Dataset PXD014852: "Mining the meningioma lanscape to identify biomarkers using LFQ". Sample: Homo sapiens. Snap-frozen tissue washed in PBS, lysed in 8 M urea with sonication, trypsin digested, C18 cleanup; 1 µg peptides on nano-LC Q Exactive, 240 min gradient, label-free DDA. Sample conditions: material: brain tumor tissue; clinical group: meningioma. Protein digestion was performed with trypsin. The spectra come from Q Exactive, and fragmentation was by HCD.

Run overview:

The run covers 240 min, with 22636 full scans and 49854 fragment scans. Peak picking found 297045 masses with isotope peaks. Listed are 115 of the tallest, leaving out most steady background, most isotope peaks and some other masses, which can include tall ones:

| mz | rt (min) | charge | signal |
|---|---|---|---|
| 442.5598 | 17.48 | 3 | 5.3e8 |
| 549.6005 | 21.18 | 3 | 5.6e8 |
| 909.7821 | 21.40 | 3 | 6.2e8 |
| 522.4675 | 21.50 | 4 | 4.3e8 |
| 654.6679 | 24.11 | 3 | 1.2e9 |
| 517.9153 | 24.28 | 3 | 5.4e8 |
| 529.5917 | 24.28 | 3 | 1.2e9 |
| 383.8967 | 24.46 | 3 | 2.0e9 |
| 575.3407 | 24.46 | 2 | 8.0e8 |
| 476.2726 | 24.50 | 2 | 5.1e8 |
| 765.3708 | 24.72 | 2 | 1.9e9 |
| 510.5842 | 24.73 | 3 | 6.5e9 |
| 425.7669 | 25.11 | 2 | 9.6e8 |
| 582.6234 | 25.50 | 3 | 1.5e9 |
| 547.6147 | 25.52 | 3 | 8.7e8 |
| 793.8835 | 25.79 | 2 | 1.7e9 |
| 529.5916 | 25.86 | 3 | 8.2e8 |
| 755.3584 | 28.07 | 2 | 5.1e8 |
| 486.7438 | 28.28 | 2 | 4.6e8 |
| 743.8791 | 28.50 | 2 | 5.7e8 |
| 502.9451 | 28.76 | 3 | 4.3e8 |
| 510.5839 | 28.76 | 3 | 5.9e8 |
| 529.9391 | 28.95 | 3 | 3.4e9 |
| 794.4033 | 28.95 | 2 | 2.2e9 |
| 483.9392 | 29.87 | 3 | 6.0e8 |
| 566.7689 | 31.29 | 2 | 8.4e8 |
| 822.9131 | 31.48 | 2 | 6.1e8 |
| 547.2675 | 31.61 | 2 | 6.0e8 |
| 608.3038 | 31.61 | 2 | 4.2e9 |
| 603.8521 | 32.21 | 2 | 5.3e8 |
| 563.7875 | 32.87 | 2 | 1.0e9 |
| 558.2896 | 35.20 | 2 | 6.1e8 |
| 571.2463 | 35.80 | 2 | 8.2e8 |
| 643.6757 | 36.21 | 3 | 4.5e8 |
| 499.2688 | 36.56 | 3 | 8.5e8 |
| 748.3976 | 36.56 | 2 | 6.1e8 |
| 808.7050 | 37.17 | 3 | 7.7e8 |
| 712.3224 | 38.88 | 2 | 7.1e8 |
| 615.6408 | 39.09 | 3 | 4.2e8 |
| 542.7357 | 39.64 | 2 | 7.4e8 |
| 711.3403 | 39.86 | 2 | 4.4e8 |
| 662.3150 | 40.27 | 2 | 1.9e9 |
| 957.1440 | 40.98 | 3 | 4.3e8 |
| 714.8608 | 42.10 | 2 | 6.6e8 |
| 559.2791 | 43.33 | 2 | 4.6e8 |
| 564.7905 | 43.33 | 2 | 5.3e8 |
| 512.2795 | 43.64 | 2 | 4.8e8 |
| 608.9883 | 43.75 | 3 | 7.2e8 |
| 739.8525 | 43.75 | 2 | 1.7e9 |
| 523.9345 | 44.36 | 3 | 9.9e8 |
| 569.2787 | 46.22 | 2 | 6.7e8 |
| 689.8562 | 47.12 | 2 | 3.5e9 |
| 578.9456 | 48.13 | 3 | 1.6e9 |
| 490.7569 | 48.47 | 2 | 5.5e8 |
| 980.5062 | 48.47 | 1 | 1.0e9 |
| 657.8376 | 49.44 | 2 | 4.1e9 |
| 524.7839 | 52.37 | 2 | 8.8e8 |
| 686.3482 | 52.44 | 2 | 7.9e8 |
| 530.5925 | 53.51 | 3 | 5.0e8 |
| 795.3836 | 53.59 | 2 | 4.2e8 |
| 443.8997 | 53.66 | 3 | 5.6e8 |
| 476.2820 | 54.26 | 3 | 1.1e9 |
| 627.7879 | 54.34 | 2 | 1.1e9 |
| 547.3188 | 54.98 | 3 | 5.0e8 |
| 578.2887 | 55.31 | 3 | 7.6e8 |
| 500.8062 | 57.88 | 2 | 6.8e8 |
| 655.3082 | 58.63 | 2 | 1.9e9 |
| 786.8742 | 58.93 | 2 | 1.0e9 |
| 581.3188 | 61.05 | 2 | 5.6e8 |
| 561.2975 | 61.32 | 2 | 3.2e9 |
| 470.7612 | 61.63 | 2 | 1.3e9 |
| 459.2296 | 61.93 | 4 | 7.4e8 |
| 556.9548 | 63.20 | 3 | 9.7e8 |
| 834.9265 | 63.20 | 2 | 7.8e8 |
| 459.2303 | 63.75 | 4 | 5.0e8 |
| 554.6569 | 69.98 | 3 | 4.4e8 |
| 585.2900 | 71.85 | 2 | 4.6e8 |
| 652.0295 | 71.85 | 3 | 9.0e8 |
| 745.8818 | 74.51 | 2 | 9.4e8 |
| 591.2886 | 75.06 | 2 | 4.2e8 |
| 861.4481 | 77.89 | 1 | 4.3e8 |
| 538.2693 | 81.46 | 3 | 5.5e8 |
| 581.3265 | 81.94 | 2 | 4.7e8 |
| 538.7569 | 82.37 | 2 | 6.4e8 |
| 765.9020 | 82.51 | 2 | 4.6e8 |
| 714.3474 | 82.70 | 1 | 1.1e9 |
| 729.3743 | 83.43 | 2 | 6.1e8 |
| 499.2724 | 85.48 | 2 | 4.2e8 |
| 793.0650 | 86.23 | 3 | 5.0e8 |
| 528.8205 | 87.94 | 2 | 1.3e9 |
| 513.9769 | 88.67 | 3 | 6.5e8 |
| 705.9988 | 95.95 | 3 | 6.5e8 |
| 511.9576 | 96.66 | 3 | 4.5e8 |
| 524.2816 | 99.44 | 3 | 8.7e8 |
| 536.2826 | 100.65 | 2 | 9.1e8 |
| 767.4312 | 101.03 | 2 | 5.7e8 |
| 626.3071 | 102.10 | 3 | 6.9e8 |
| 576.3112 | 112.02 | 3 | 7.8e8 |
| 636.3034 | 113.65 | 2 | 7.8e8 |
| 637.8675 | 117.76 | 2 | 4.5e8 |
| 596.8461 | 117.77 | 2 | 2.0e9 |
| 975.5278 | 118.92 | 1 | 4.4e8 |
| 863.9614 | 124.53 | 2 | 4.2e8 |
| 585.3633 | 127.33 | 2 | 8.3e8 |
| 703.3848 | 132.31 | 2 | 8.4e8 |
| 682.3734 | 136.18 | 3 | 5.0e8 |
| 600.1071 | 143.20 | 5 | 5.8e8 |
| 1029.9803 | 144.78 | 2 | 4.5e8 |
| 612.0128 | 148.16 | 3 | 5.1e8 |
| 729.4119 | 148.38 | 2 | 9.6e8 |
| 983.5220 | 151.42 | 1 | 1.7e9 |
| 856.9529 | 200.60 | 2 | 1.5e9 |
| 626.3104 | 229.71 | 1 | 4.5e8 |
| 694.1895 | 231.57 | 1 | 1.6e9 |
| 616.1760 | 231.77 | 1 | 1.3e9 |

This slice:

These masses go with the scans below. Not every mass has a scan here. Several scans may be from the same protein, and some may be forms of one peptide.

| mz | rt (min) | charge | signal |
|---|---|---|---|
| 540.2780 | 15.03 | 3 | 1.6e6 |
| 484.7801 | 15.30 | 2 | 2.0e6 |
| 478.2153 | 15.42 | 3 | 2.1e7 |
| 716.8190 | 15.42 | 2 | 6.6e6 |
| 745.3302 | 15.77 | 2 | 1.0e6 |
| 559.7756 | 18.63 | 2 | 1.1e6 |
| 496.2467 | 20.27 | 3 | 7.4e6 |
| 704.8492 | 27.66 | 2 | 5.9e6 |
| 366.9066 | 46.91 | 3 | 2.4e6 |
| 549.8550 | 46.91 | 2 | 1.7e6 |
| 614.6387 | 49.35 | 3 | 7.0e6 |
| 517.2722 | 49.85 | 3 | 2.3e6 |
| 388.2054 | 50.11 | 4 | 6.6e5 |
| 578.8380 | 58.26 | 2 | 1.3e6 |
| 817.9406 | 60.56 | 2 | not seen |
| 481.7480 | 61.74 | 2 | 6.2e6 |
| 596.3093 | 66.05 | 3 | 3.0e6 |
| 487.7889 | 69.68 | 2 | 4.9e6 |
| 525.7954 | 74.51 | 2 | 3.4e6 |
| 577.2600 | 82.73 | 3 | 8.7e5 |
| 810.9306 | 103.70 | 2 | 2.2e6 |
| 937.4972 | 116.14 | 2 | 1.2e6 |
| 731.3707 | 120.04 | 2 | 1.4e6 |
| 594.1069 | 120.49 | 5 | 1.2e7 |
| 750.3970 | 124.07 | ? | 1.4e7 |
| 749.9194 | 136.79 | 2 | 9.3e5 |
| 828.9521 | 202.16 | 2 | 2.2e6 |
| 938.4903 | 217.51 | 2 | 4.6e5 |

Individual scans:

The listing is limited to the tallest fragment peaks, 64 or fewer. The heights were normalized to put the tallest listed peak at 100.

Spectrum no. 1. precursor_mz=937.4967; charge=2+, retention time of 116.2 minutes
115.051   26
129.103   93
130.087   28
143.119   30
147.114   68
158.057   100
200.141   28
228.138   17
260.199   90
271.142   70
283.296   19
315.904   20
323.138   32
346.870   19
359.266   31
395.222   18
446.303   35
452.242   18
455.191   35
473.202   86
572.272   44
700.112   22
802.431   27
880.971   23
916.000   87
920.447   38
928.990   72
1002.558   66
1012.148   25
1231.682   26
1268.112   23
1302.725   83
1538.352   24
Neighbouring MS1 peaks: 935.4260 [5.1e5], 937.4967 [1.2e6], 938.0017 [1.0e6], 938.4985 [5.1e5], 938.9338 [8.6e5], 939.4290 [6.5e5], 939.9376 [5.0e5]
Hits:
* [Carbamyl]-NLSDVATKQEGLESVLK	high, 90%
Explained peaks:
| m/z | ion |
|---|---|
| 129.103 | y1-H2O |
| 130.087 | y1-NH3 |
| 147.114 | y1 |
| 158.057 | b1 |
| 260.199 | y2 |
| 271.142 | b2 |
| 359.266 | y3 |
| 446.303 | y4 |
| 455.191 | b4-H2O |
| 473.202 | b4 |
| 572.272 | b5 |
| 802.431 | y15++ |
| 928.990 | precursor-NH3++ |
| 1002.558 | y9 |
| 1231.682 | y11 |
| 1302.725 | y12 |

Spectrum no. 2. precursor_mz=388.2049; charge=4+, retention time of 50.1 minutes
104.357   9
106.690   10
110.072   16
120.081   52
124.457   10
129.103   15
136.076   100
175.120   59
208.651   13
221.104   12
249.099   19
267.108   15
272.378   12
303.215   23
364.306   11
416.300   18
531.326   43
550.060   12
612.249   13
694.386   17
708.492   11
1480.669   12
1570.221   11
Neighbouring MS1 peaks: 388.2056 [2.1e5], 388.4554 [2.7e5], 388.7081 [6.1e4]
Hits:
* LEHFTDLYDIKR	high, 90%
Explained peaks:
| m/z | ion |
|---|---|
| 110.072 | imm H |
| 120.081 | imm F |
| 136.076 | imm Y |
| 175.120 | y1 |
| 208.651 | y3++ |
| 249.099 | internal EH-H2O |
| 267.108 | internal EH |
| 303.215 | y2 |
| 416.300 | y3 |
| 531.326 | y4 |
| 694.386 | y5 |

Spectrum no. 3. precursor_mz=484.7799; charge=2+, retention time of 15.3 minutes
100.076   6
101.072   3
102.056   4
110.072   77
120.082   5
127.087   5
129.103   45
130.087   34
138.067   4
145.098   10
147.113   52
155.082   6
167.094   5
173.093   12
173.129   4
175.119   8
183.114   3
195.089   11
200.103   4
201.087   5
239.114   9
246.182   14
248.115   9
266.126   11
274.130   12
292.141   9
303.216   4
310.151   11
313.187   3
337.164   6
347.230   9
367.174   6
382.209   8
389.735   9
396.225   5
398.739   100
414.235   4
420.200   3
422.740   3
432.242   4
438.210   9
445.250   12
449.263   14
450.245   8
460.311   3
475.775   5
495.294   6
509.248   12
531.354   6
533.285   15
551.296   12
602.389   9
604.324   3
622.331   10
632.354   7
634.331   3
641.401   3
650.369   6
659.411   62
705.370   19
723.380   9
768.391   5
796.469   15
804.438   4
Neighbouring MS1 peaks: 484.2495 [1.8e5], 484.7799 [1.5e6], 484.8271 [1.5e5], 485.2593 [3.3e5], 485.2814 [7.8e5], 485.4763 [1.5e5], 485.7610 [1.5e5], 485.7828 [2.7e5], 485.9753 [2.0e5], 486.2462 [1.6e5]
Hits:
* ATHGAALTVK	very high, 99%
Explained peaks:
| m/z | ion |
|---|---|
| 110.072 | imm H |
| 129.103 | y1-H2O |
| 130.087 | y1-NH3 |
| 145.098 | a2 |
| 147.113 | y1 |
| 155.082 | b2-H2O |
| 167.094 | internal HG-CO |
| 173.093 | b2 |
| 195.089 | internal HG |
| 200.103 | internal GAA |
| 239.114 | internal TH |
| 246.182 | y2 |
| 266.126 | internal HGA |
| 292.141 | b3-H2O |
| 310.151 | b3 |
| 313.187 | internal GAAL |
| 337.164 | internal HGAA |
| 347.230 | y3 |
| 367.174 | b4 |
| 389.735 | y8-H2O++ |
| 398.739 | y8++ |
| 420.200 | b5-H2O |
| 438.210 | b5 |
| 449.263 | y9++ |
| 460.311 | y4 |
| 475.775 | precursor-H2O++ |
| 509.248 | b6 |
| 531.354 | y5 |
| 602.389 | y6 |
| 604.324 | b7-H2O |
| 622.331 | b7 |
| 641.401 | y7-H2O |
| 659.411 | y7 |
| 705.370 | b8-H2O |
| 723.380 | b8 |
| 796.469 | y8 |
| 804.438 | b9-H2O |

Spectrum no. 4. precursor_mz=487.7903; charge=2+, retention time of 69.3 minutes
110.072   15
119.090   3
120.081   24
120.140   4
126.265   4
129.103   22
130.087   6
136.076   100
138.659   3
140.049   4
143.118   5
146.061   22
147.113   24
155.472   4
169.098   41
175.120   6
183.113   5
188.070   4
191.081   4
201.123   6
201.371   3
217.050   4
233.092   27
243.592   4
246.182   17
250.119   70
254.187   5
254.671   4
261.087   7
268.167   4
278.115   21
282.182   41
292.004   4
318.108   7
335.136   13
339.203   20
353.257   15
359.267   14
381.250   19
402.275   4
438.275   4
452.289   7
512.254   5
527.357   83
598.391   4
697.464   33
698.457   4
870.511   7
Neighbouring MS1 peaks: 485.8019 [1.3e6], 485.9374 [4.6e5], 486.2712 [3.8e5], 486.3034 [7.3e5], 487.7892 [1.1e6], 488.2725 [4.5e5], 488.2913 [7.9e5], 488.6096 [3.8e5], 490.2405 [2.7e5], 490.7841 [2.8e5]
Hits:
* NYGIPAIVK	very high, 99%
Explained peaks:
| m/z | ion |
|---|---|
| 129.103 | y1-H2O |
| 130.087 | y1-NH3 |
| 136.076 | imm Y |
| 147.113 | y1 |
| 169.098 | internal PA |
| 246.182 | y2 |
| 250.119 | a2 |
| 261.087 | b2-NH3 |
| 268.167 | internal GIP |
| 278.115 | b2 |
| 282.182 | internal IPA |
| 318.108 | b3-NH3 |
| 335.136 | b3 |
| 339.203 | internal GIPA |
| 359.267 | y3 |
| 381.250 | internal PAIV |
| 527.357 | y5 |
| 697.464 | y7 |

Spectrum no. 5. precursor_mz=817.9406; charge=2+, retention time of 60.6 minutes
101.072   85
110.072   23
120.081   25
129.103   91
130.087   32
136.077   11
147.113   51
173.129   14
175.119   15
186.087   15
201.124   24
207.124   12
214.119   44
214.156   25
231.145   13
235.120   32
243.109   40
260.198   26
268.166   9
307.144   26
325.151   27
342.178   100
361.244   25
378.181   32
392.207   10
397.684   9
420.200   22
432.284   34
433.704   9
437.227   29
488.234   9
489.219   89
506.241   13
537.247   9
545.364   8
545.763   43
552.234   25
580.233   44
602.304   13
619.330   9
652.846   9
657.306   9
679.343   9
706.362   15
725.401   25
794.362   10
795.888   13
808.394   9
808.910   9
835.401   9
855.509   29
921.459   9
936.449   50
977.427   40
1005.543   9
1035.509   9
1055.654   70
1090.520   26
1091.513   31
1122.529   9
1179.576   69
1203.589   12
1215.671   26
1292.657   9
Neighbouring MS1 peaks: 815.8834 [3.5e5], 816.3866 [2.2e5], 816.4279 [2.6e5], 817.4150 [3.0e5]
Hits:
* [Carbamidomethyl]-AGPHC[Carbamidomethyl]PTAQLIATLK	low, 50%
Explained peaks:
| m/z | ion |
|---|---|
| 101.072 | a1 |
| 110.072 | imm H |
| 129.103 | y1-H2O |
| 130.087 | y1-NH3 |
| 147.113 | y1 |
| 186.087 | b2 |
| 207.124 | internal PH-CO |
| 235.120 | internal PH |
| 260.198 | y2 |
| 361.244 | y3 |
| 392.207 | a4 |
| 420.200 | b4 |
| 432.284 | y4 |
| 489.219 | b9++ |
| 537.247 | b10-NH3++ |
| 545.364 | y5 |
| 545.763 | b10++ |
| 552.234 | a5 |
| 580.233 | b5 |
| 602.304 | b11++ |
| 679.343 | b13-H2O++ |
| 725.401 | y13++ |
| 977.427 | b9 |
| 1055.654 | y10 |
| 1090.520 | b10 |
| 1203.589 | b11 |
| 1215.671 | y11 |

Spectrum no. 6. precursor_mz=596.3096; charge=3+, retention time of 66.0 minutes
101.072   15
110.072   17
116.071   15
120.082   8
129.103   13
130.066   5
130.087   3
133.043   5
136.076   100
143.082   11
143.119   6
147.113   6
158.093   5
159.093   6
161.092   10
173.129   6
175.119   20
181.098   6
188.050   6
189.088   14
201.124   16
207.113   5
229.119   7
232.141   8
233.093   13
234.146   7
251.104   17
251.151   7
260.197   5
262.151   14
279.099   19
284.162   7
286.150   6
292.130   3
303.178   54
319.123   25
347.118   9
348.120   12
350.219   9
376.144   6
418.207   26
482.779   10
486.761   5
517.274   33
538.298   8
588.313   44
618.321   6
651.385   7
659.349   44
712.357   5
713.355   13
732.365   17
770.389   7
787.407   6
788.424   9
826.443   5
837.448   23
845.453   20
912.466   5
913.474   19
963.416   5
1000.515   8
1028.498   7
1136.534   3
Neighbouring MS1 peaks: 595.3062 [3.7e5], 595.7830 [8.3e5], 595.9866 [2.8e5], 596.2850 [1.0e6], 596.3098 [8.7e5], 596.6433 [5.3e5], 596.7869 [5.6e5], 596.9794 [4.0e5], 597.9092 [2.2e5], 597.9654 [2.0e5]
Hits:
* STLVHLGEYQAAVDGAR	very high, 99%
Explained peaks:
| m/z | ion |
|---|---|
| 101.072 | imm Q |
| 110.072 | imm H |
| 136.076 | imm Y |
| 143.082 | internal AA |
| 158.093 | y1-NH3 |
| 161.092 | a2 |
| 175.119 | y1 |
| 189.088 | b2 |
| 251.151 | internal HL |
| 284.162 | b3-H2O |
| 286.150 | y3-NH3 |
| 292.130 | internal YQ |
| 303.178 | y3 |
| 350.219 | internal LVH |
| 418.207 | y4 |
| 517.274 | y5 |
| 538.298 | b5 |
| 588.313 | y6 |
| 651.385 | b6 |
| 659.349 | y7 |
| 787.407 | y8 |
| 837.448 | b8 |
| 1000.515 | b9 |
| 1136.534 | y11 |

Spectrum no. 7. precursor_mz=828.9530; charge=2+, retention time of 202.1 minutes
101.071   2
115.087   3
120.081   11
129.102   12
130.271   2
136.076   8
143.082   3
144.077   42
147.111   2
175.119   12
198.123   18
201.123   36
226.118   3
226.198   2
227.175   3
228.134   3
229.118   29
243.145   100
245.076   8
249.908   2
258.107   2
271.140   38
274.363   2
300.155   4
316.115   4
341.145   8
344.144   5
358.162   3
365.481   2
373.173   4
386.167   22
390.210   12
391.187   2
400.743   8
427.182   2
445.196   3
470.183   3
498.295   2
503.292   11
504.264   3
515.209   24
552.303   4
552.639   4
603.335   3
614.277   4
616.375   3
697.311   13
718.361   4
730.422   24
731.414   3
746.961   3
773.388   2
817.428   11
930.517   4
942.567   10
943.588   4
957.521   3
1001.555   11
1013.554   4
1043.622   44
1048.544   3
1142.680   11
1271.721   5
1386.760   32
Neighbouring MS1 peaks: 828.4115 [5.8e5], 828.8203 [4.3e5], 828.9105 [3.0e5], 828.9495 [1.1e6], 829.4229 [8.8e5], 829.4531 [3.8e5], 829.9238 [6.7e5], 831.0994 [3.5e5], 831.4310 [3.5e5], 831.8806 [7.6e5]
Hits: none found

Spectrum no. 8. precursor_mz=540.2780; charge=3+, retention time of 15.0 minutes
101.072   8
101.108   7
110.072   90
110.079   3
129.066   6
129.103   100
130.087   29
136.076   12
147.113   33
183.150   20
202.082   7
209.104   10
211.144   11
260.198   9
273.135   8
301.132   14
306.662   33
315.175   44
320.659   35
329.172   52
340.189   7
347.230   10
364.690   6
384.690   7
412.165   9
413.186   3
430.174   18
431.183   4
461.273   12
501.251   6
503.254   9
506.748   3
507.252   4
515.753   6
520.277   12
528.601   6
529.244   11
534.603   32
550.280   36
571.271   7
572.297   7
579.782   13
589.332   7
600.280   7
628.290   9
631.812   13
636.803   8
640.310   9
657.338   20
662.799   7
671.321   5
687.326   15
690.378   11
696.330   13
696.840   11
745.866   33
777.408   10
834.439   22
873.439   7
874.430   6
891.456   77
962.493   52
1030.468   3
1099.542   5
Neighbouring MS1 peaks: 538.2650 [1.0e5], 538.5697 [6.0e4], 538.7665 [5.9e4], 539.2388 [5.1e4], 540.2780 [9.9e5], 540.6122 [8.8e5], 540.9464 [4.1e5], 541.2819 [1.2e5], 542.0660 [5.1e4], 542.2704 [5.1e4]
Hits:
* KVEYHAGGSTQNSIK	very high, 99%
Explained peaks:
| m/z | ion |
|---|---|
| 101.072 | imm Q |
| 101.108 | a1 |
| 110.072 | imm H |
| 129.066 | internal AG |
| 129.103 | y1-H2O |
| 130.087 | y1-NH3 |
| 136.076 | imm Y |
| 147.113 | y1 |
| 202.082 | internal NS |
| 209.104 | internal HA |
| 211.144 | b2-NH3 |
| 260.198 | y2 |
| 273.135 | internal YH-CO |
| 301.132 | internal YH |
| 320.659 | b5-NH3++ |
| 329.172 | b5++ |
| 340.189 | b3-NH3 |
| 347.230 | y3 |
| 364.690 | b6++ |
| 384.690 | b7-NH3++ |
| 412.165 | internal EYH-H2O |
| 430.174 | internal EYH |
| 461.273 | y4 |
| 503.254 | b4-NH3 |
| 506.748 | b10-H2O++ |
| 507.252 | b10-H2O++ isotope |
| 515.753 | b10++ |
| 520.277 | b4 |
| 529.244 | internal VEYH |
| 534.603 | precursor-NH3+++ |
| 550.280 | y11++ |
| 571.271 | b11-NH3++ |
| 579.782 | b11++ |
| 589.332 | y5 |
| 628.290 | b12-NH3++ |
| 631.812 | y12++ |
| 636.803 | b12++ |
| 640.310 | b5-NH3 |
| 657.338 | b5 |
| 671.321 | b13-H2O++ |
| 687.326 | y13-H2O++ |
| 690.378 | y6 |
| 696.330 | y13++ |
| 745.866 | y14++ |
| 777.408 | y7 |
| 834.439 | y8 |
| 873.439 | y9-H2O |
| 874.430 | y9-NH3 |
| 891.456 | y9 |
| 962.493 | y10 |

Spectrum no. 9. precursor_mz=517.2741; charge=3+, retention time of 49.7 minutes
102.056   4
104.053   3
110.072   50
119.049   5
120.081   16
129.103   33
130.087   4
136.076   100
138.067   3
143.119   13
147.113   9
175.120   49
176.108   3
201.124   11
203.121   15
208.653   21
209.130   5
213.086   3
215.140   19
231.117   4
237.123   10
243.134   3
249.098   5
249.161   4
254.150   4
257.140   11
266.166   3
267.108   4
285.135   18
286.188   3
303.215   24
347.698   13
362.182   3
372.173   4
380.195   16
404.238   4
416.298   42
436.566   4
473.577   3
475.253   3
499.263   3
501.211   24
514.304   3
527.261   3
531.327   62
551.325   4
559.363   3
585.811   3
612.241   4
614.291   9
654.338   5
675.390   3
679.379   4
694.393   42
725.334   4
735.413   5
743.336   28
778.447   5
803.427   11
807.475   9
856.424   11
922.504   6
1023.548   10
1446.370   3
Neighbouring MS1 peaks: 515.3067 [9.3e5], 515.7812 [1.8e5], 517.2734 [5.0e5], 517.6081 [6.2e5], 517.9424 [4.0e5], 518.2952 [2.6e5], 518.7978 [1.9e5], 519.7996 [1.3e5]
The same neutral mass as scan 2, in a different charge state and at about the same time. Shared peaks include scan 2's y1, y2, y3, y3++, y4 and y5.
Hits:
* LEHFTDLYDIKR	very high, 99%
Explained peaks:
| m/z | ion |
|---|---|
| 102.056 | imm E |
| 110.072 | imm H |
| 120.081 | imm F |
| 136.076 | imm Y |
| 175.120 | y1 |
| 208.653 | y3++ |
| 215.140 | a2 |
| 243.134 | b2 |
| 249.098 | internal EH-H2O |
| 257.140 | internal HF-CO |
| 266.166 | y4++ |
| 267.108 | internal EH |
| 285.135 | internal HF |
| 286.188 | y2-NH3 |
| 303.215 | y2 |
| 347.698 | y5++ |
| 362.182 | b3-H2O |
| 372.173 | b6++ |
| 380.195 | b3 |
| 404.238 | y6++ |
| 416.298 | y3 |
| 436.566 | y10+++ |
| 501.211 | internal HFTD |
| 514.304 | y4-NH3 |
| 527.261 | b4 |
| 531.327 | y4 |
| 585.811 | y9++ |
| 654.338 | y10++ |
| 694.393 | y5 |
| 725.334 | b6-H2O |
| 743.336 | b6 |
| 807.475 | y6 |
| 856.424 | b7 |
| 922.504 | y7 |
| 1023.548 | y8 |

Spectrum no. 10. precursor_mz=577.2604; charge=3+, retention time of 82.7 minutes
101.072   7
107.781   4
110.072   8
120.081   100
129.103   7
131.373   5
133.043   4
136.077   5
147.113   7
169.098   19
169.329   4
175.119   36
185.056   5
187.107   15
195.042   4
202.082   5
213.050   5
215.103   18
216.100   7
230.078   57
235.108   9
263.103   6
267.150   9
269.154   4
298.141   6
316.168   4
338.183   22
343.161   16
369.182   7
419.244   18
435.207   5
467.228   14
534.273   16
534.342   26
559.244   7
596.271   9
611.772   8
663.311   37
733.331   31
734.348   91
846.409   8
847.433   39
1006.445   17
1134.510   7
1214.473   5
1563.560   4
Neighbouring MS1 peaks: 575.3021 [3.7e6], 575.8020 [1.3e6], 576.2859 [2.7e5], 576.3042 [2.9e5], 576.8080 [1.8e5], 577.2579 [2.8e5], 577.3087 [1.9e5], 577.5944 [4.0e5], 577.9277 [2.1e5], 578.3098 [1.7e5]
Hits:
* VDFFSQC[Carbamidomethyl]LHEEYR	very high, 99%
Explained peaks:
| m/z | ion |
|---|---|
| 101.072 | imm Q |
| 110.072 | imm H |
| 120.081 | imm F |
| 133.043 | imm C(cam) |
| 136.077 | imm Y |
| 175.119 | y1 |
| 187.107 | a2 |
| 215.103 | b2 |
| 338.183 | y2 |
| 467.228 | y3 |
| 559.244 | b9-NH3++ |
| 596.271 | b5 |
| 733.331 | y5 |
| 846.409 | y6 |
| 1006.445 | y7 |
| 1134.510 | b9 |

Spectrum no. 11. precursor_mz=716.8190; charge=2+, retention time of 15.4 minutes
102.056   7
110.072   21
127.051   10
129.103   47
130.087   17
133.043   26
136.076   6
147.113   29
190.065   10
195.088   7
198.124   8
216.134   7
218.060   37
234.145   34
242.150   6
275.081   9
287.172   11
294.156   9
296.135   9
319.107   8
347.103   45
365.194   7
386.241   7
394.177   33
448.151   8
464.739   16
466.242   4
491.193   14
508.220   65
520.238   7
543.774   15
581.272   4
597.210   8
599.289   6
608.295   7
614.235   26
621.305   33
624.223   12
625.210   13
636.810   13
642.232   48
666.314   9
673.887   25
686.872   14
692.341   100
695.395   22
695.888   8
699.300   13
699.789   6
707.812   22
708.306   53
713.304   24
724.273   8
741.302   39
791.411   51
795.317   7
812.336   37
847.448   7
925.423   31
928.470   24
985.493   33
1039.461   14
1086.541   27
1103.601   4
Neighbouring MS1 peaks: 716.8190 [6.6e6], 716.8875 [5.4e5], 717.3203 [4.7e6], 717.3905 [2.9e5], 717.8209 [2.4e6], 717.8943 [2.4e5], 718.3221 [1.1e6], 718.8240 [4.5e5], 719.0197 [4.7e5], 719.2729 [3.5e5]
Hits:
* C[Carbamidomethyl]GETGHVAINC[Carbamidomethyl]SK	very high, 99%
Explained peaks:
| m/z | ion |
|---|---|
| 102.056 | imm E |
| 110.072 | imm H |
| 129.103 | y1-H2O |
| 130.087 | y1-NH3 |
| 133.043 | a1 |
| 147.113 | y1 |
| 190.065 | a2 |
| 195.088 | internal GH |
| 216.134 | y2-H2O |
| 218.060 | b2 |
| 234.145 | y2 |
| 275.081 | internal NC[Carbamidomethyl] |
| 294.156 | internal GHV |
| 296.135 | internal TGH |
| 319.107 | a3 |
| 347.103 | b3 |
| 365.194 | internal GHVA |
| 394.177 | y3 |
| 448.151 | b4 |
| 464.739 | y8++ |
| 491.193 | y4-NH3 |
| 508.220 | y4 |
| 520.238 | b10++ |
| 543.774 | y10++ |
| 599.289 | y11-H2O++ |
| 608.295 | y11++ |
| 614.235 | a6 |
| 621.305 | y5 |
| 624.223 | b6-H2O |
| 636.810 | y12++ |
| 642.232 | b6 |
| 692.341 | y6 |
| 707.812 | precursor-H2O++ |
| 708.306 | precursor-NH3++ |
| 713.304 | a7 |
| 741.302 | b7 |
| 791.411 | y7 |
| 812.336 | b8 |
| 925.423 | b9 |
| 928.470 | y8 |
| 985.493 | y9 |
| 1039.461 | b10 |
| 1086.541 | y10 |

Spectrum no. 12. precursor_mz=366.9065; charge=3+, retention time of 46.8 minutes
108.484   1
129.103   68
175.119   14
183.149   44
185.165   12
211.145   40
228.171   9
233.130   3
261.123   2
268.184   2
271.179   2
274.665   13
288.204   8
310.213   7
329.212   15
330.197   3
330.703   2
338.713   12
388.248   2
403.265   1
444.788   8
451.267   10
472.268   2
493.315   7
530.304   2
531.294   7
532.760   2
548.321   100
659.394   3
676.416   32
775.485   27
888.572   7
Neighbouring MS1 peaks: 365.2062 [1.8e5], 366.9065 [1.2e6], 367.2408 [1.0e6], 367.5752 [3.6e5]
Hits:
* LPLVKPYLR	very high, 99%
Explained peaks:
| m/z | ion |
|---|---|
| 175.119 | y1 |
| 183.149 | a2 |
| 211.145 | b2 |
| 228.171 | internal VK |
| 233.130 | internal PY-CO |
| 261.123 | internal PY |
| 271.179 | y2-NH3 |
| 274.665 | y4++ |
| 288.204 | y2 |
| 310.213 | internal PLV |
| 329.212 | y8+++ |
| 330.197 | y5-NH3++ |
| 338.713 | y5++ |
| 388.248 | y6++ |
| 444.788 | y7++ |
| 451.267 | y3 |
| 493.315 | y8++ |
| 531.294 | y4-NH3 |
| 548.321 | y4 |
| 659.394 | y5-NH3 |
| 676.416 | y5 |
| 775.485 | y6 |
| 888.572 | y7 |

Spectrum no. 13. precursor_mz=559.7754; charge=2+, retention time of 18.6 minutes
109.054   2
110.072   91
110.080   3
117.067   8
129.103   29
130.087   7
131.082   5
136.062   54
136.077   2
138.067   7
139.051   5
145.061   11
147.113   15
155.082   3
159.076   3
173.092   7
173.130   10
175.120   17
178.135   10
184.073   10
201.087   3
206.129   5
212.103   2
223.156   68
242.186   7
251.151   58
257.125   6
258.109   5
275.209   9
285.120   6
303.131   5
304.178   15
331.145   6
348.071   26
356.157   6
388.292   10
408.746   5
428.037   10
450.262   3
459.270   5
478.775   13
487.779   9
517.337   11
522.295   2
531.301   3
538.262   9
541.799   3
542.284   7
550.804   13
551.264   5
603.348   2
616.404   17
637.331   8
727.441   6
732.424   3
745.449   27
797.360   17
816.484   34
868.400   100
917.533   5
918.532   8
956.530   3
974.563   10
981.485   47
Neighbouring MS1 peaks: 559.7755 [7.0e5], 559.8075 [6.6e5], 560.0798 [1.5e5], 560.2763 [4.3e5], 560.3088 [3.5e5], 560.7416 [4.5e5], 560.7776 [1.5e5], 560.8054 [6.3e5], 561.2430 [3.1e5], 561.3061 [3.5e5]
Hits:
* HLAC[Carbamidomethyl]VAYER	very high, 99%
Explained peaks:
| m/z | ion |
|---|---|
| 110.072 | imm H |
| 136.077 | imm Y |
| 175.120 | y1 |
| 223.156 | a2 |
| 251.151 | b2 |
| 304.178 | b3-H2O |
| 331.145 | internal AC[Carbamidomethyl]V |
| 538.262 | y4 |
| 551.264 | precursor-NH3++ |
| 637.331 | y5 |
| 797.360 | y6 |
| 868.400 | y7 |
| 981.485 | y8 |

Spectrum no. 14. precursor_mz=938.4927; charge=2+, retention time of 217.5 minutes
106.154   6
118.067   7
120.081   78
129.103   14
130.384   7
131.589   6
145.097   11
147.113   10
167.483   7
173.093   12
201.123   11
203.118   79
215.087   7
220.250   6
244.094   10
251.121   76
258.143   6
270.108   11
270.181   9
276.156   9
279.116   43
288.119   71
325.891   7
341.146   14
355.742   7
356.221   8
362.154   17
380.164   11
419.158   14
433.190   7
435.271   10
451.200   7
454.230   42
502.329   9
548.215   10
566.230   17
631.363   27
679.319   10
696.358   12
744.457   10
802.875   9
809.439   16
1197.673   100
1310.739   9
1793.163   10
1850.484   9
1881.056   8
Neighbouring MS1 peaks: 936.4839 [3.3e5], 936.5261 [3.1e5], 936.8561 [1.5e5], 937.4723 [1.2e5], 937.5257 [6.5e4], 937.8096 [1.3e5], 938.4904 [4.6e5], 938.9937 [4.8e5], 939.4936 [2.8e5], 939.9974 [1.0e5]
Hits:
* FMTADLPNELIELLEK	very high, 99%
Explained peaks:
| m/z | ion |
|---|---|
| 120.081 | imm F |
| 129.103 | y1-H2O |
| 145.097 | internal TA-CO |
| 147.113 | y1 |
| 173.093 | internal TA |
| 244.094 | internal NE |
| 251.121 | a2 |
| 258.143 | y2-H2O |
| 270.108 | internal TAD-H2O |
| 276.156 | y2 |
| 279.116 | b2 |
| 288.119 | internal TAD |
| 341.146 | internal PNE |
| 356.221 | internal ELI |
| 362.154 | b3-H2O |
| 380.164 | b3 |
| 419.158 | internal MTAD |
| 433.190 | b4-H2O |
| 451.200 | b4 |
| 454.230 | internal LPNE |
| 502.329 | y4 |
| 548.215 | b5-H2O |
| 566.230 | b5 |
| 631.363 | y5 |
| 679.319 | b6 |
| 696.358 | internal PNELIE |
| 744.457 | y6 |
| 1197.673 | y10 |
| 1310.739 | y11 |

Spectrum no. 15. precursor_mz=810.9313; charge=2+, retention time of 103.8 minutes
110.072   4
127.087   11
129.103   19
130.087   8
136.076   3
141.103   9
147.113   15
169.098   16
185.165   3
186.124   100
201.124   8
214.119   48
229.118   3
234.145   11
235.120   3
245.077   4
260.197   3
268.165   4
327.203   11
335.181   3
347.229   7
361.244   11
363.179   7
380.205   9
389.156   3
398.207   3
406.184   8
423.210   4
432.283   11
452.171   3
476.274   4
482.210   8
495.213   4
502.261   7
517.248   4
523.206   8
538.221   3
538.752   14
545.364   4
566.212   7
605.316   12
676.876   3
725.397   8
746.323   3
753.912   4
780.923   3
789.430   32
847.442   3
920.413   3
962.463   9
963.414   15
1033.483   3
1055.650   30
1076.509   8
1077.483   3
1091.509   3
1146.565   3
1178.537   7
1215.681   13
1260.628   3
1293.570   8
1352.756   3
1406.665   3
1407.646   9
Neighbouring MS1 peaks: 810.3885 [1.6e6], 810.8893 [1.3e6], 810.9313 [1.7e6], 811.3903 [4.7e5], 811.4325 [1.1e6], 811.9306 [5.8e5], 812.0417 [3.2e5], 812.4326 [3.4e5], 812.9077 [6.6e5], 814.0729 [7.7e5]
Hits:
* [Carbamyl]-AGPHC[Carbamidomethyl]PTAQLIATLK	moderate, 80%
Explained peaks:
| m/z | ion |
|---|---|
| 110.072 | imm H |
| 129.103 | y1-H2O |
| 130.087 | y1-NH3 |
| 147.113 | y1 |
| 260.197 | y2 |
| 361.244 | y3 |
| 398.207 | internal PTAQ |
| 406.184 | b4 |
| 432.283 | y4 |
| 452.171 | internal GPHC[Carbamidomethyl] |
| 482.210 | b9++ |
| 538.221 | a5 |
| 538.752 | b10++ |
| 545.364 | y5 |
| 566.212 | b5 |
| 676.876 | y12++ |
| 725.397 | y13++ |
| 753.912 | y14++ |
| 963.414 | b9 |
| 1055.650 | y10 |
| 1076.509 | b10 |
| 1215.681 | y11 |
| 1260.628 | b12 |
| 1352.756 | y12 |

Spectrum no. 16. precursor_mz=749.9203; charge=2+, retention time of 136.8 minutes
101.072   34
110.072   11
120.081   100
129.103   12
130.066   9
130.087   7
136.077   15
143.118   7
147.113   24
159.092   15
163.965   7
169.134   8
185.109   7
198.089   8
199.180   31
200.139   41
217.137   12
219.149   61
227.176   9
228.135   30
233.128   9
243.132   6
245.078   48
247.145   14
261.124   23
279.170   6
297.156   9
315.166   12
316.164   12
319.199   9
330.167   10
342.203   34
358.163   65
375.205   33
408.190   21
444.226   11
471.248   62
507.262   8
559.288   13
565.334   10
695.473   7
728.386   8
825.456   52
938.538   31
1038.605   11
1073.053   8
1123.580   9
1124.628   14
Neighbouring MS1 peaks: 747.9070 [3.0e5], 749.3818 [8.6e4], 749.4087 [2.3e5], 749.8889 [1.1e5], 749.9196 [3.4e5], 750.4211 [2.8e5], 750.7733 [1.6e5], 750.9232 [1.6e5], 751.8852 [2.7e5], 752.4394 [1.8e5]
Hits:
* FVQSVLPYFVATK	very high, 99%
Explained peaks:
| m/z | ion |
|---|---|
| 101.072 | imm Q |
| 120.081 | imm F |
| 129.103 | y1-H2O |
| 130.087 | y1-NH3 |
| 136.077 | imm Y |
| 147.113 | y1 |
| 219.149 | a2 |
| 247.145 | b2 |
| 297.156 | internal VQS-H2O |
| 315.166 | internal VQS |
| 319.199 | y3 |
| 375.205 | b3 |
| 408.190 | internal PYF |
| 444.226 | b4-H2O |
| 507.262 | internal PYFV |
| 565.334 | y5 |
| 825.456 | y7 |
| 938.538 | y8 |
| 1124.628 | y10 |

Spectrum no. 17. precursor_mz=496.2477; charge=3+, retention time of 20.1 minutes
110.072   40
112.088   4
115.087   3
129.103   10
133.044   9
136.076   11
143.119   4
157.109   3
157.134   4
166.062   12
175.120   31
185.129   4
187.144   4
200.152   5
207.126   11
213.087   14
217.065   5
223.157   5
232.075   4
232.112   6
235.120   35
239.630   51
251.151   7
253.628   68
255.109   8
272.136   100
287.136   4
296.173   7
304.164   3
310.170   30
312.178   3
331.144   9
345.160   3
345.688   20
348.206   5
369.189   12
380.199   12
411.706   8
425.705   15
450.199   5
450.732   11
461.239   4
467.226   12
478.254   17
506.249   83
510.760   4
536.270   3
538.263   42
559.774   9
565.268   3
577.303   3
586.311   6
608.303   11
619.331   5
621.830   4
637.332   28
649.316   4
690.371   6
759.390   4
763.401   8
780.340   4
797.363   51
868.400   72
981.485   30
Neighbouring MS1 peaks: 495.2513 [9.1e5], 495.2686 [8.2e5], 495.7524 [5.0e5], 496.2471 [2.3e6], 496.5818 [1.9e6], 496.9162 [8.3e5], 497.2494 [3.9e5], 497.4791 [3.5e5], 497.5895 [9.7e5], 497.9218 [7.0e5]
Against scan 13, this peptide measures about 368.19 Da heavier. Recurring here: scan 13's y1, y4, y5, y6, y7 and y8. Moved by the same mass: scan 13's b2 to 619.331 (b5 here).
Hits:
* RDPHLAC[Carbamidomethyl]VAYER	very high, 99%
Explained peaks:
| m/z | ion |
|---|---|
| 110.072 | imm H |
| 112.088 | imm R-NH3 |
| 133.044 | imm C(cam) |
| 136.076 | imm Y |
| 157.109 | y1-H2O |
| 157.134 | internal LA-CO |
| 175.120 | y1 |
| 185.129 | internal LA |
| 207.126 | internal PH-CO |
| 213.087 | internal DP |
| 223.157 | internal HL-CO |
| 232.075 | internal AC[Carbamidomethyl] |
| 235.120 | internal PH |
| 251.151 | internal HL |
| 253.628 | b4++ |
| 255.109 | b2-NH3 |
| 272.136 | b2 |
| 287.136 | y2-NH3 |
| 304.164 | y2 |
| 310.170 | b5++ |
| 331.144 | internal AC[Carbamidomethyl]V |
| 345.160 | internal LAC[Carbamidomethyl] |
| 345.688 | b6++ |
| 348.206 | internal PHL |
| 369.189 | b3 |
| 425.705 | b7++ |
| 450.199 | y3-NH3 |
| 467.226 | y3 |
| 478.254 | a4 |
| 506.249 | b4 |
| 510.760 | b9++ |
| 538.263 | y4 |
| 559.774 | y9++ |
| 608.303 | y10++ |
| 619.331 | b5 |
| 637.332 | y5 |
| 690.371 | b6 |
| 780.340 | y6-NH3 |
| 797.363 | y6 |
| 868.400 | y7 |
| 981.485 | y8 |

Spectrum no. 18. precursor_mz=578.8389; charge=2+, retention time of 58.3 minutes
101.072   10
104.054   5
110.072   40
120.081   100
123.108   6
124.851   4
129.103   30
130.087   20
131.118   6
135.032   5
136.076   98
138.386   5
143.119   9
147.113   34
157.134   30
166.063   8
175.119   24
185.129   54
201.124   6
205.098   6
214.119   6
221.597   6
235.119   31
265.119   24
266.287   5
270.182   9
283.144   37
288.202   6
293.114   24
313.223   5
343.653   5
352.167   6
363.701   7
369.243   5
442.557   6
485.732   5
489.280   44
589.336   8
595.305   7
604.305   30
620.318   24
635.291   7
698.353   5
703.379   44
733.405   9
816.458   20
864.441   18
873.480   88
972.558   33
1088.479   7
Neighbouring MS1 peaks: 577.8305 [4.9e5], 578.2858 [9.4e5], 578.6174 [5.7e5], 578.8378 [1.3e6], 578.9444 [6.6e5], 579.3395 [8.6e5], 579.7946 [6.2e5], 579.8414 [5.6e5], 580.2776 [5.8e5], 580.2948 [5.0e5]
Hits:
* LAVGLVDNTVR	very high, 99%
Explained peaks:
| m/z | ion |
|---|---|
| 157.134 | a2 |
| 175.119 | y1 |
| 185.129 | b2 |
| 270.182 | internal VGL |
| 489.280 | y4 |
| 604.305 | y5 |
| 703.379 | y6 |
| 816.458 | y7 |
| 873.480 | y8 |
| 972.558 | y9 |

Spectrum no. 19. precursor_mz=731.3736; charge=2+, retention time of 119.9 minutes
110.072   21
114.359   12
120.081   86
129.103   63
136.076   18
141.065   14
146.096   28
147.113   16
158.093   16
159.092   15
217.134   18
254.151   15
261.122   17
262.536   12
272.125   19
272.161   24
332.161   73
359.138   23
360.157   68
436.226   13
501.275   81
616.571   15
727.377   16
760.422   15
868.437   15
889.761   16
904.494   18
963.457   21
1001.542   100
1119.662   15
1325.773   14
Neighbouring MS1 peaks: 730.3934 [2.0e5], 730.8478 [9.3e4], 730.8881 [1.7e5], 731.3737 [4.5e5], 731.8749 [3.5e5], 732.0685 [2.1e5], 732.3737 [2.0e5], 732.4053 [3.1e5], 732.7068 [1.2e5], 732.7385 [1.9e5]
Hits: no peptide assigned

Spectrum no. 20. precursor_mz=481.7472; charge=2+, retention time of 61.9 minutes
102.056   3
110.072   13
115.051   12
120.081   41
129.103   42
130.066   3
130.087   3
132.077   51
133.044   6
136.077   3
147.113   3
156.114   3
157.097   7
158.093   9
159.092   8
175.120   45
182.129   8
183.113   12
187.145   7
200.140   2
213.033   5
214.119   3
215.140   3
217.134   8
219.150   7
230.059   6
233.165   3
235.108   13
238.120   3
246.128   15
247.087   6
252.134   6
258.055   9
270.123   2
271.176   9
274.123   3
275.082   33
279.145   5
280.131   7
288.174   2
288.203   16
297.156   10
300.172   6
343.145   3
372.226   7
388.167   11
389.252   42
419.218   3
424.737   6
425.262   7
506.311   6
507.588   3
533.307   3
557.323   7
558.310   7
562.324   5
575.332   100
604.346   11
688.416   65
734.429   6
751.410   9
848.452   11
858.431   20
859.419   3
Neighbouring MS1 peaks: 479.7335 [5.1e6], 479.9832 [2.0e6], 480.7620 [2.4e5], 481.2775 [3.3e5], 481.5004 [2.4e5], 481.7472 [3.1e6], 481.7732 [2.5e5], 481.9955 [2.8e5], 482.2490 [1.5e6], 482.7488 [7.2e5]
Hits:
* NC[Carbamidomethyl]LWTLR	very high, 99%
Explained peaks:
| m/z | ion |
|---|---|
| 133.044 | imm C(cam) |
| 158.093 | y1-NH3 |
| 159.092 | imm W |
| 175.120 | y1 |
| 187.145 | internal TL-CO |
| 215.140 | internal TL |
| 246.128 | internal C[Carbamidomethyl]L-CO |
| 247.087 | a2 |
| 258.055 | b2-NH3 |
| 271.176 | y2-NH3 |
| 274.123 | internal C[Carbamidomethyl]L |
| 275.082 | b2 |
| 288.203 | y2 |
| 300.172 | internal LW |
| 372.226 | y3-NH3 |
| 388.167 | b3 |
| 389.252 | y3 |
| 557.323 | y4-H2O |
| 558.310 | y4-NH3 |
| 575.332 | y4 |
| 688.416 | y5 |
| 848.452 | y6 |

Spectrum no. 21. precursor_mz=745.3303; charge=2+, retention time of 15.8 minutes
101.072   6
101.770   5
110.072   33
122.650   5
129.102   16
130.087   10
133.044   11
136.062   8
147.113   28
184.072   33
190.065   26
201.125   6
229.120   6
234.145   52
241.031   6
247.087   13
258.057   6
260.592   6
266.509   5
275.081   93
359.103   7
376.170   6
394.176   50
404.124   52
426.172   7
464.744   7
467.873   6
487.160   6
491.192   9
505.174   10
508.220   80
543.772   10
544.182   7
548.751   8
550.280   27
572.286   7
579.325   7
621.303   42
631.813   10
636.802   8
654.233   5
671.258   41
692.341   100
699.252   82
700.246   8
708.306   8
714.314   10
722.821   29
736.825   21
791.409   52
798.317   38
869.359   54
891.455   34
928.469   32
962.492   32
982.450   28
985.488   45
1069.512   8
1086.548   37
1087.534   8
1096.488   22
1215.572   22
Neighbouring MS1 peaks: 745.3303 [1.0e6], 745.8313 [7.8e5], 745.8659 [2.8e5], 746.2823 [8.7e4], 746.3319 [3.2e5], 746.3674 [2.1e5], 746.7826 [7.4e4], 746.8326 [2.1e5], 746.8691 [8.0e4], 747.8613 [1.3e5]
Relative to scan 11, the neutral mass is about 57.02 Da heavier. Shared peaks include that scan's y5, y6, y7, y8, y9, y10, y10++ and y12++. Moved by the same mass: scan 11's b2 to 275.081, b3 to 404.124, b4 to 505.174, b6 to 699.252, b7 to 798.317.
Hits:
* [Carbamidomethyl]-C[Carbamidomethyl]GETGHVAINC[Carbamidomethyl]SK	high, 90%
Explained peaks:
| m/z | ion |
|---|---|
| 110.072 | imm H |
| 129.102 | y1-H2O |
| 130.087 | y1-NH3 |
| 133.044 | imm C(cam) |
| 147.113 | y1 |
| 190.065 | a1 |
| 234.145 | y2 |
| 247.087 | a2 |
| 275.081 | b2 |
| 376.170 | y3-H2O |
| 394.176 | y3 |
| 404.124 | b3 |
| 487.160 | b4-H2O |
| 491.192 | y4-NH3 |
| 505.174 | b4 |
| 508.220 | y4 |
| 543.772 | y10++ |
| 544.182 | b5-H2O |
| 548.751 | b10++ |
| 621.303 | y5 |
| 636.802 | y12++ |
| 671.258 | a6 |
| 692.341 | y6 |
| 699.252 | b6 |
| 736.825 | precursor-NH3++ |
| 791.409 | y7 |
| 798.317 | b7 |
| 869.359 | b8 |
| 928.469 | y8 |
| 982.450 | b9 |
| 985.488 | y9 |
| 1069.512 | y10-NH3 |
| 1086.548 | y10 |
| 1096.488 | b10 |
| 1215.572 | y11 |

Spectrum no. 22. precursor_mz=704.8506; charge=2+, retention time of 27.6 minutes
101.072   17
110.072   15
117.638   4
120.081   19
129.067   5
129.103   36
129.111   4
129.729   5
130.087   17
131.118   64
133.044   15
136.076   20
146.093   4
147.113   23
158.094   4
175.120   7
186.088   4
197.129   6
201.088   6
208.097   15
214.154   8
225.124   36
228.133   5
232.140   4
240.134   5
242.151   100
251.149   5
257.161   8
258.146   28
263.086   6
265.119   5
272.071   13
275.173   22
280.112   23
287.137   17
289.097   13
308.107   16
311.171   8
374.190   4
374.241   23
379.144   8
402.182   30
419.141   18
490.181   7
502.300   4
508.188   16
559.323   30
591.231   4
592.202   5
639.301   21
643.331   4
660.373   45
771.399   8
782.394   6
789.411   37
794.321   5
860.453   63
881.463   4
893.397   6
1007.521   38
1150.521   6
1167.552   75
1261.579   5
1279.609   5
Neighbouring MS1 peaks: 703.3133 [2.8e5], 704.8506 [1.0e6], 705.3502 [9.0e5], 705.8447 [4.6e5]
Hits:
* IQC[Carbamidomethyl]FAETGQVQK	very high, 99%
Explained peaks:
| m/z | ion |
|---|---|
| 101.072 | imm Q |
| 120.081 | imm F |
| 129.103 | y1-H2O |
| 130.087 | y1-NH3 |
| 133.044 | imm C(cam) |
| 147.113 | y1 |
| 158.094 | internal GQ-CO |
| 186.088 | internal GQ |
| 201.088 | internal AE |
| 214.154 | a2 |
| 225.124 | b2-NH3 |
| 228.133 | internal QV |
| 242.151 | b2 |
| 257.161 | y2-H2O |
| 258.146 | y2-NH3 |
| 275.173 | y2 |
| 280.112 | internal C[Carbamidomethyl]F-CO |
| 287.137 | internal TGQ |
| 289.097 | internal QC[Carbamidomethyl] |
| 308.107 | internal C[Carbamidomethyl]F |
| 374.190 | a3 |
| 374.241 | y3 |
| 379.144 | internal C[Carbamidomethyl]FA |
| 402.182 | b3 |
| 502.300 | y4 |
| 508.188 | internal C[Carbamidomethyl]FAE |
| 559.323 | y5 |
| 639.301 | y11-H2O++ |
| 660.373 | y6 |
| 771.399 | y7-H2O |
| 789.411 | y7 |
| 860.453 | y8 |
| 1007.521 | y9 |
| 1150.521 | y10-NH3 |
| 1167.552 | y10 |

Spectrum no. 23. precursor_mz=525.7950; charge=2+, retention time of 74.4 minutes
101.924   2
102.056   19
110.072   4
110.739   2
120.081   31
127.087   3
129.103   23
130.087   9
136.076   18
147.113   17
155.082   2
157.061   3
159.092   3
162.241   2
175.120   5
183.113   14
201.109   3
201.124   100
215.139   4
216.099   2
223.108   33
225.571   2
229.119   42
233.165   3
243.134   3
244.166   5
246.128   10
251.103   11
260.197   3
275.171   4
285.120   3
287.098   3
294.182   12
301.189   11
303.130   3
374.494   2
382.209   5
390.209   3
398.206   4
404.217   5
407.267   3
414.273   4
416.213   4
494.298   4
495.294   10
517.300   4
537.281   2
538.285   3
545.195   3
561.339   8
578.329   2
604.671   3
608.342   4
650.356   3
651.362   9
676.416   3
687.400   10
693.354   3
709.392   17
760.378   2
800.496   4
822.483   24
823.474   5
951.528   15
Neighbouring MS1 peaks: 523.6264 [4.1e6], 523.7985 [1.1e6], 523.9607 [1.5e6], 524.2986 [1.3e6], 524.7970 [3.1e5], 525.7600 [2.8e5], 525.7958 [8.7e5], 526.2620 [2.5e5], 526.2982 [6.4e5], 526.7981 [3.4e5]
Hits:
* VELTNSLFK	very high, 99%
Explained peaks:
| m/z | ion |
|---|---|
| 102.056 | imm E |
| 120.081 | imm F |
| 129.103 | y1-H2O |
| 130.087 | y1-NH3 |
| 147.113 | y1 |
| 201.124 | a2 |
| 215.139 | internal LT |
| 216.099 | internal TN |
| 229.119 | b2 |
| 243.134 | internal EL |
| 285.120 | internal TNS-H2O |
| 294.182 | y2 |
| 303.130 | internal TNS |
| 407.267 | y3 |
| 416.213 | internal LTNS |
| 494.298 | y4 |
| 608.342 | y5 |
| 709.392 | y6 |

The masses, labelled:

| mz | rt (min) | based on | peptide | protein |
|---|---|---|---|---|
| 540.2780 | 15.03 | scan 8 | KVEYHAGGSTQNSIK | ADK |
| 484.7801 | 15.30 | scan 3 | ATHGAALTVK | PSPC1 |
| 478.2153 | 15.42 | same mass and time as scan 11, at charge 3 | C[Carbamidomethyl]GETGHVAINC[Carbamidomethyl]SK | CNBP |
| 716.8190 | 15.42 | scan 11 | C[Carbamidomethyl]GETGHVAINC[Carbamidomethyl]SK | CNBP |
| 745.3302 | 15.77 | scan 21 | [Carbamidomethyl]-C[Carbamidomethyl]GETGHVAINC[Carbamidomethyl]SK | CNBP |
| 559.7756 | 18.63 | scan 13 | HLAC[Carbamidomethyl]VAYER | CLTC (or a close relative) |
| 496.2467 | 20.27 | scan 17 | RDPHLAC[Carbamidomethyl]VAYER | CLTC (or a close relative) |
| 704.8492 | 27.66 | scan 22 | IQC[Carbamidomethyl]FAETGQVQK | CLTC |
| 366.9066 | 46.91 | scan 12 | LPLVKPYLR | CLTC (or a close relative) |
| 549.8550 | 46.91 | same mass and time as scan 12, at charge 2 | LPLVKPYLR | CLTC (or a close relative) |
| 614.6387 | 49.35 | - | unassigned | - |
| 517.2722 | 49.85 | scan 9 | LEHFTDLYDIKR | CLTC |
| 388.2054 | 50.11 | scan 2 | LEHFTDLYDIKR | CLTC |
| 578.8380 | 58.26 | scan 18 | LAVGLVDNTVR | SF3B3 |
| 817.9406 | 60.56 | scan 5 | [Carbamidomethyl]-AGPHC[Carbamidomethyl]PTAQLIATLK (only a guess) | PF4V1 (or a close relative), if the peptide is right |
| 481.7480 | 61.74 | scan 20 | NC[Carbamidomethyl]LWTLR | JUP (or a close relative) |
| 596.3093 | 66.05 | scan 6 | STLVHLGEYQAAVDGAR | CLTC |
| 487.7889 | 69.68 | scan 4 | NYGIPAIVK | JUP |
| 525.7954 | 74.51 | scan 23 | VELTNSLFK | JUP |
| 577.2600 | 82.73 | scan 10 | VDFFSQC[Carbamidomethyl]LHEEYR | HSD17B12 |
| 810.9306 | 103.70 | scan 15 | [Carbamyl]-AGPHC[Carbamidomethyl]PTAQLIATLK (uncertain) | PF4V1 (or a close relative), if the peptide is right |
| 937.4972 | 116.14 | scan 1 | [Carbamyl]-NLSDVATKQEGLESVLK | JUP |
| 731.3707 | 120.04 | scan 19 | unassigned | - |
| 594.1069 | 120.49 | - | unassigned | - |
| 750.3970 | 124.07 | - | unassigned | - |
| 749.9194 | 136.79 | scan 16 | FVQSVLPYFVATK | HSD17B12 |
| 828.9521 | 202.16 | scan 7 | unassigned | - |
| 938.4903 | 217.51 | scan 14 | FMTADLPNELIELLEK | CLTC (or a close relative) |

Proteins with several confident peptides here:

- Scans 1, 4, 20 and 23: 4 peptides of Junction plakoglobin (JUP, P14923). These scans cover residues 371-394, 479-487 and 666-674 of its 745 residues. 1 of the peptides could also come from a close relative.
- Scans 2, 6, 9, 12, 13, 14, 17 and 22: 7 peptides of Clathrin heavy chain 1 (CLTC, Q00610). These scans cover residues 489-500, 627-638, 912-923, 995-1010, 1229-1245 and 1445-1453 of its 1675 residues. 4 of the peptides could also come from a close relative.
- Scans 10 and 16: 2 peptides of Very-long-chain 3-oxoacyl-CoA reductase (HSD17B12, Q53GQ0). These scans cover residues 209-221 and 226-238 of its 312 residues.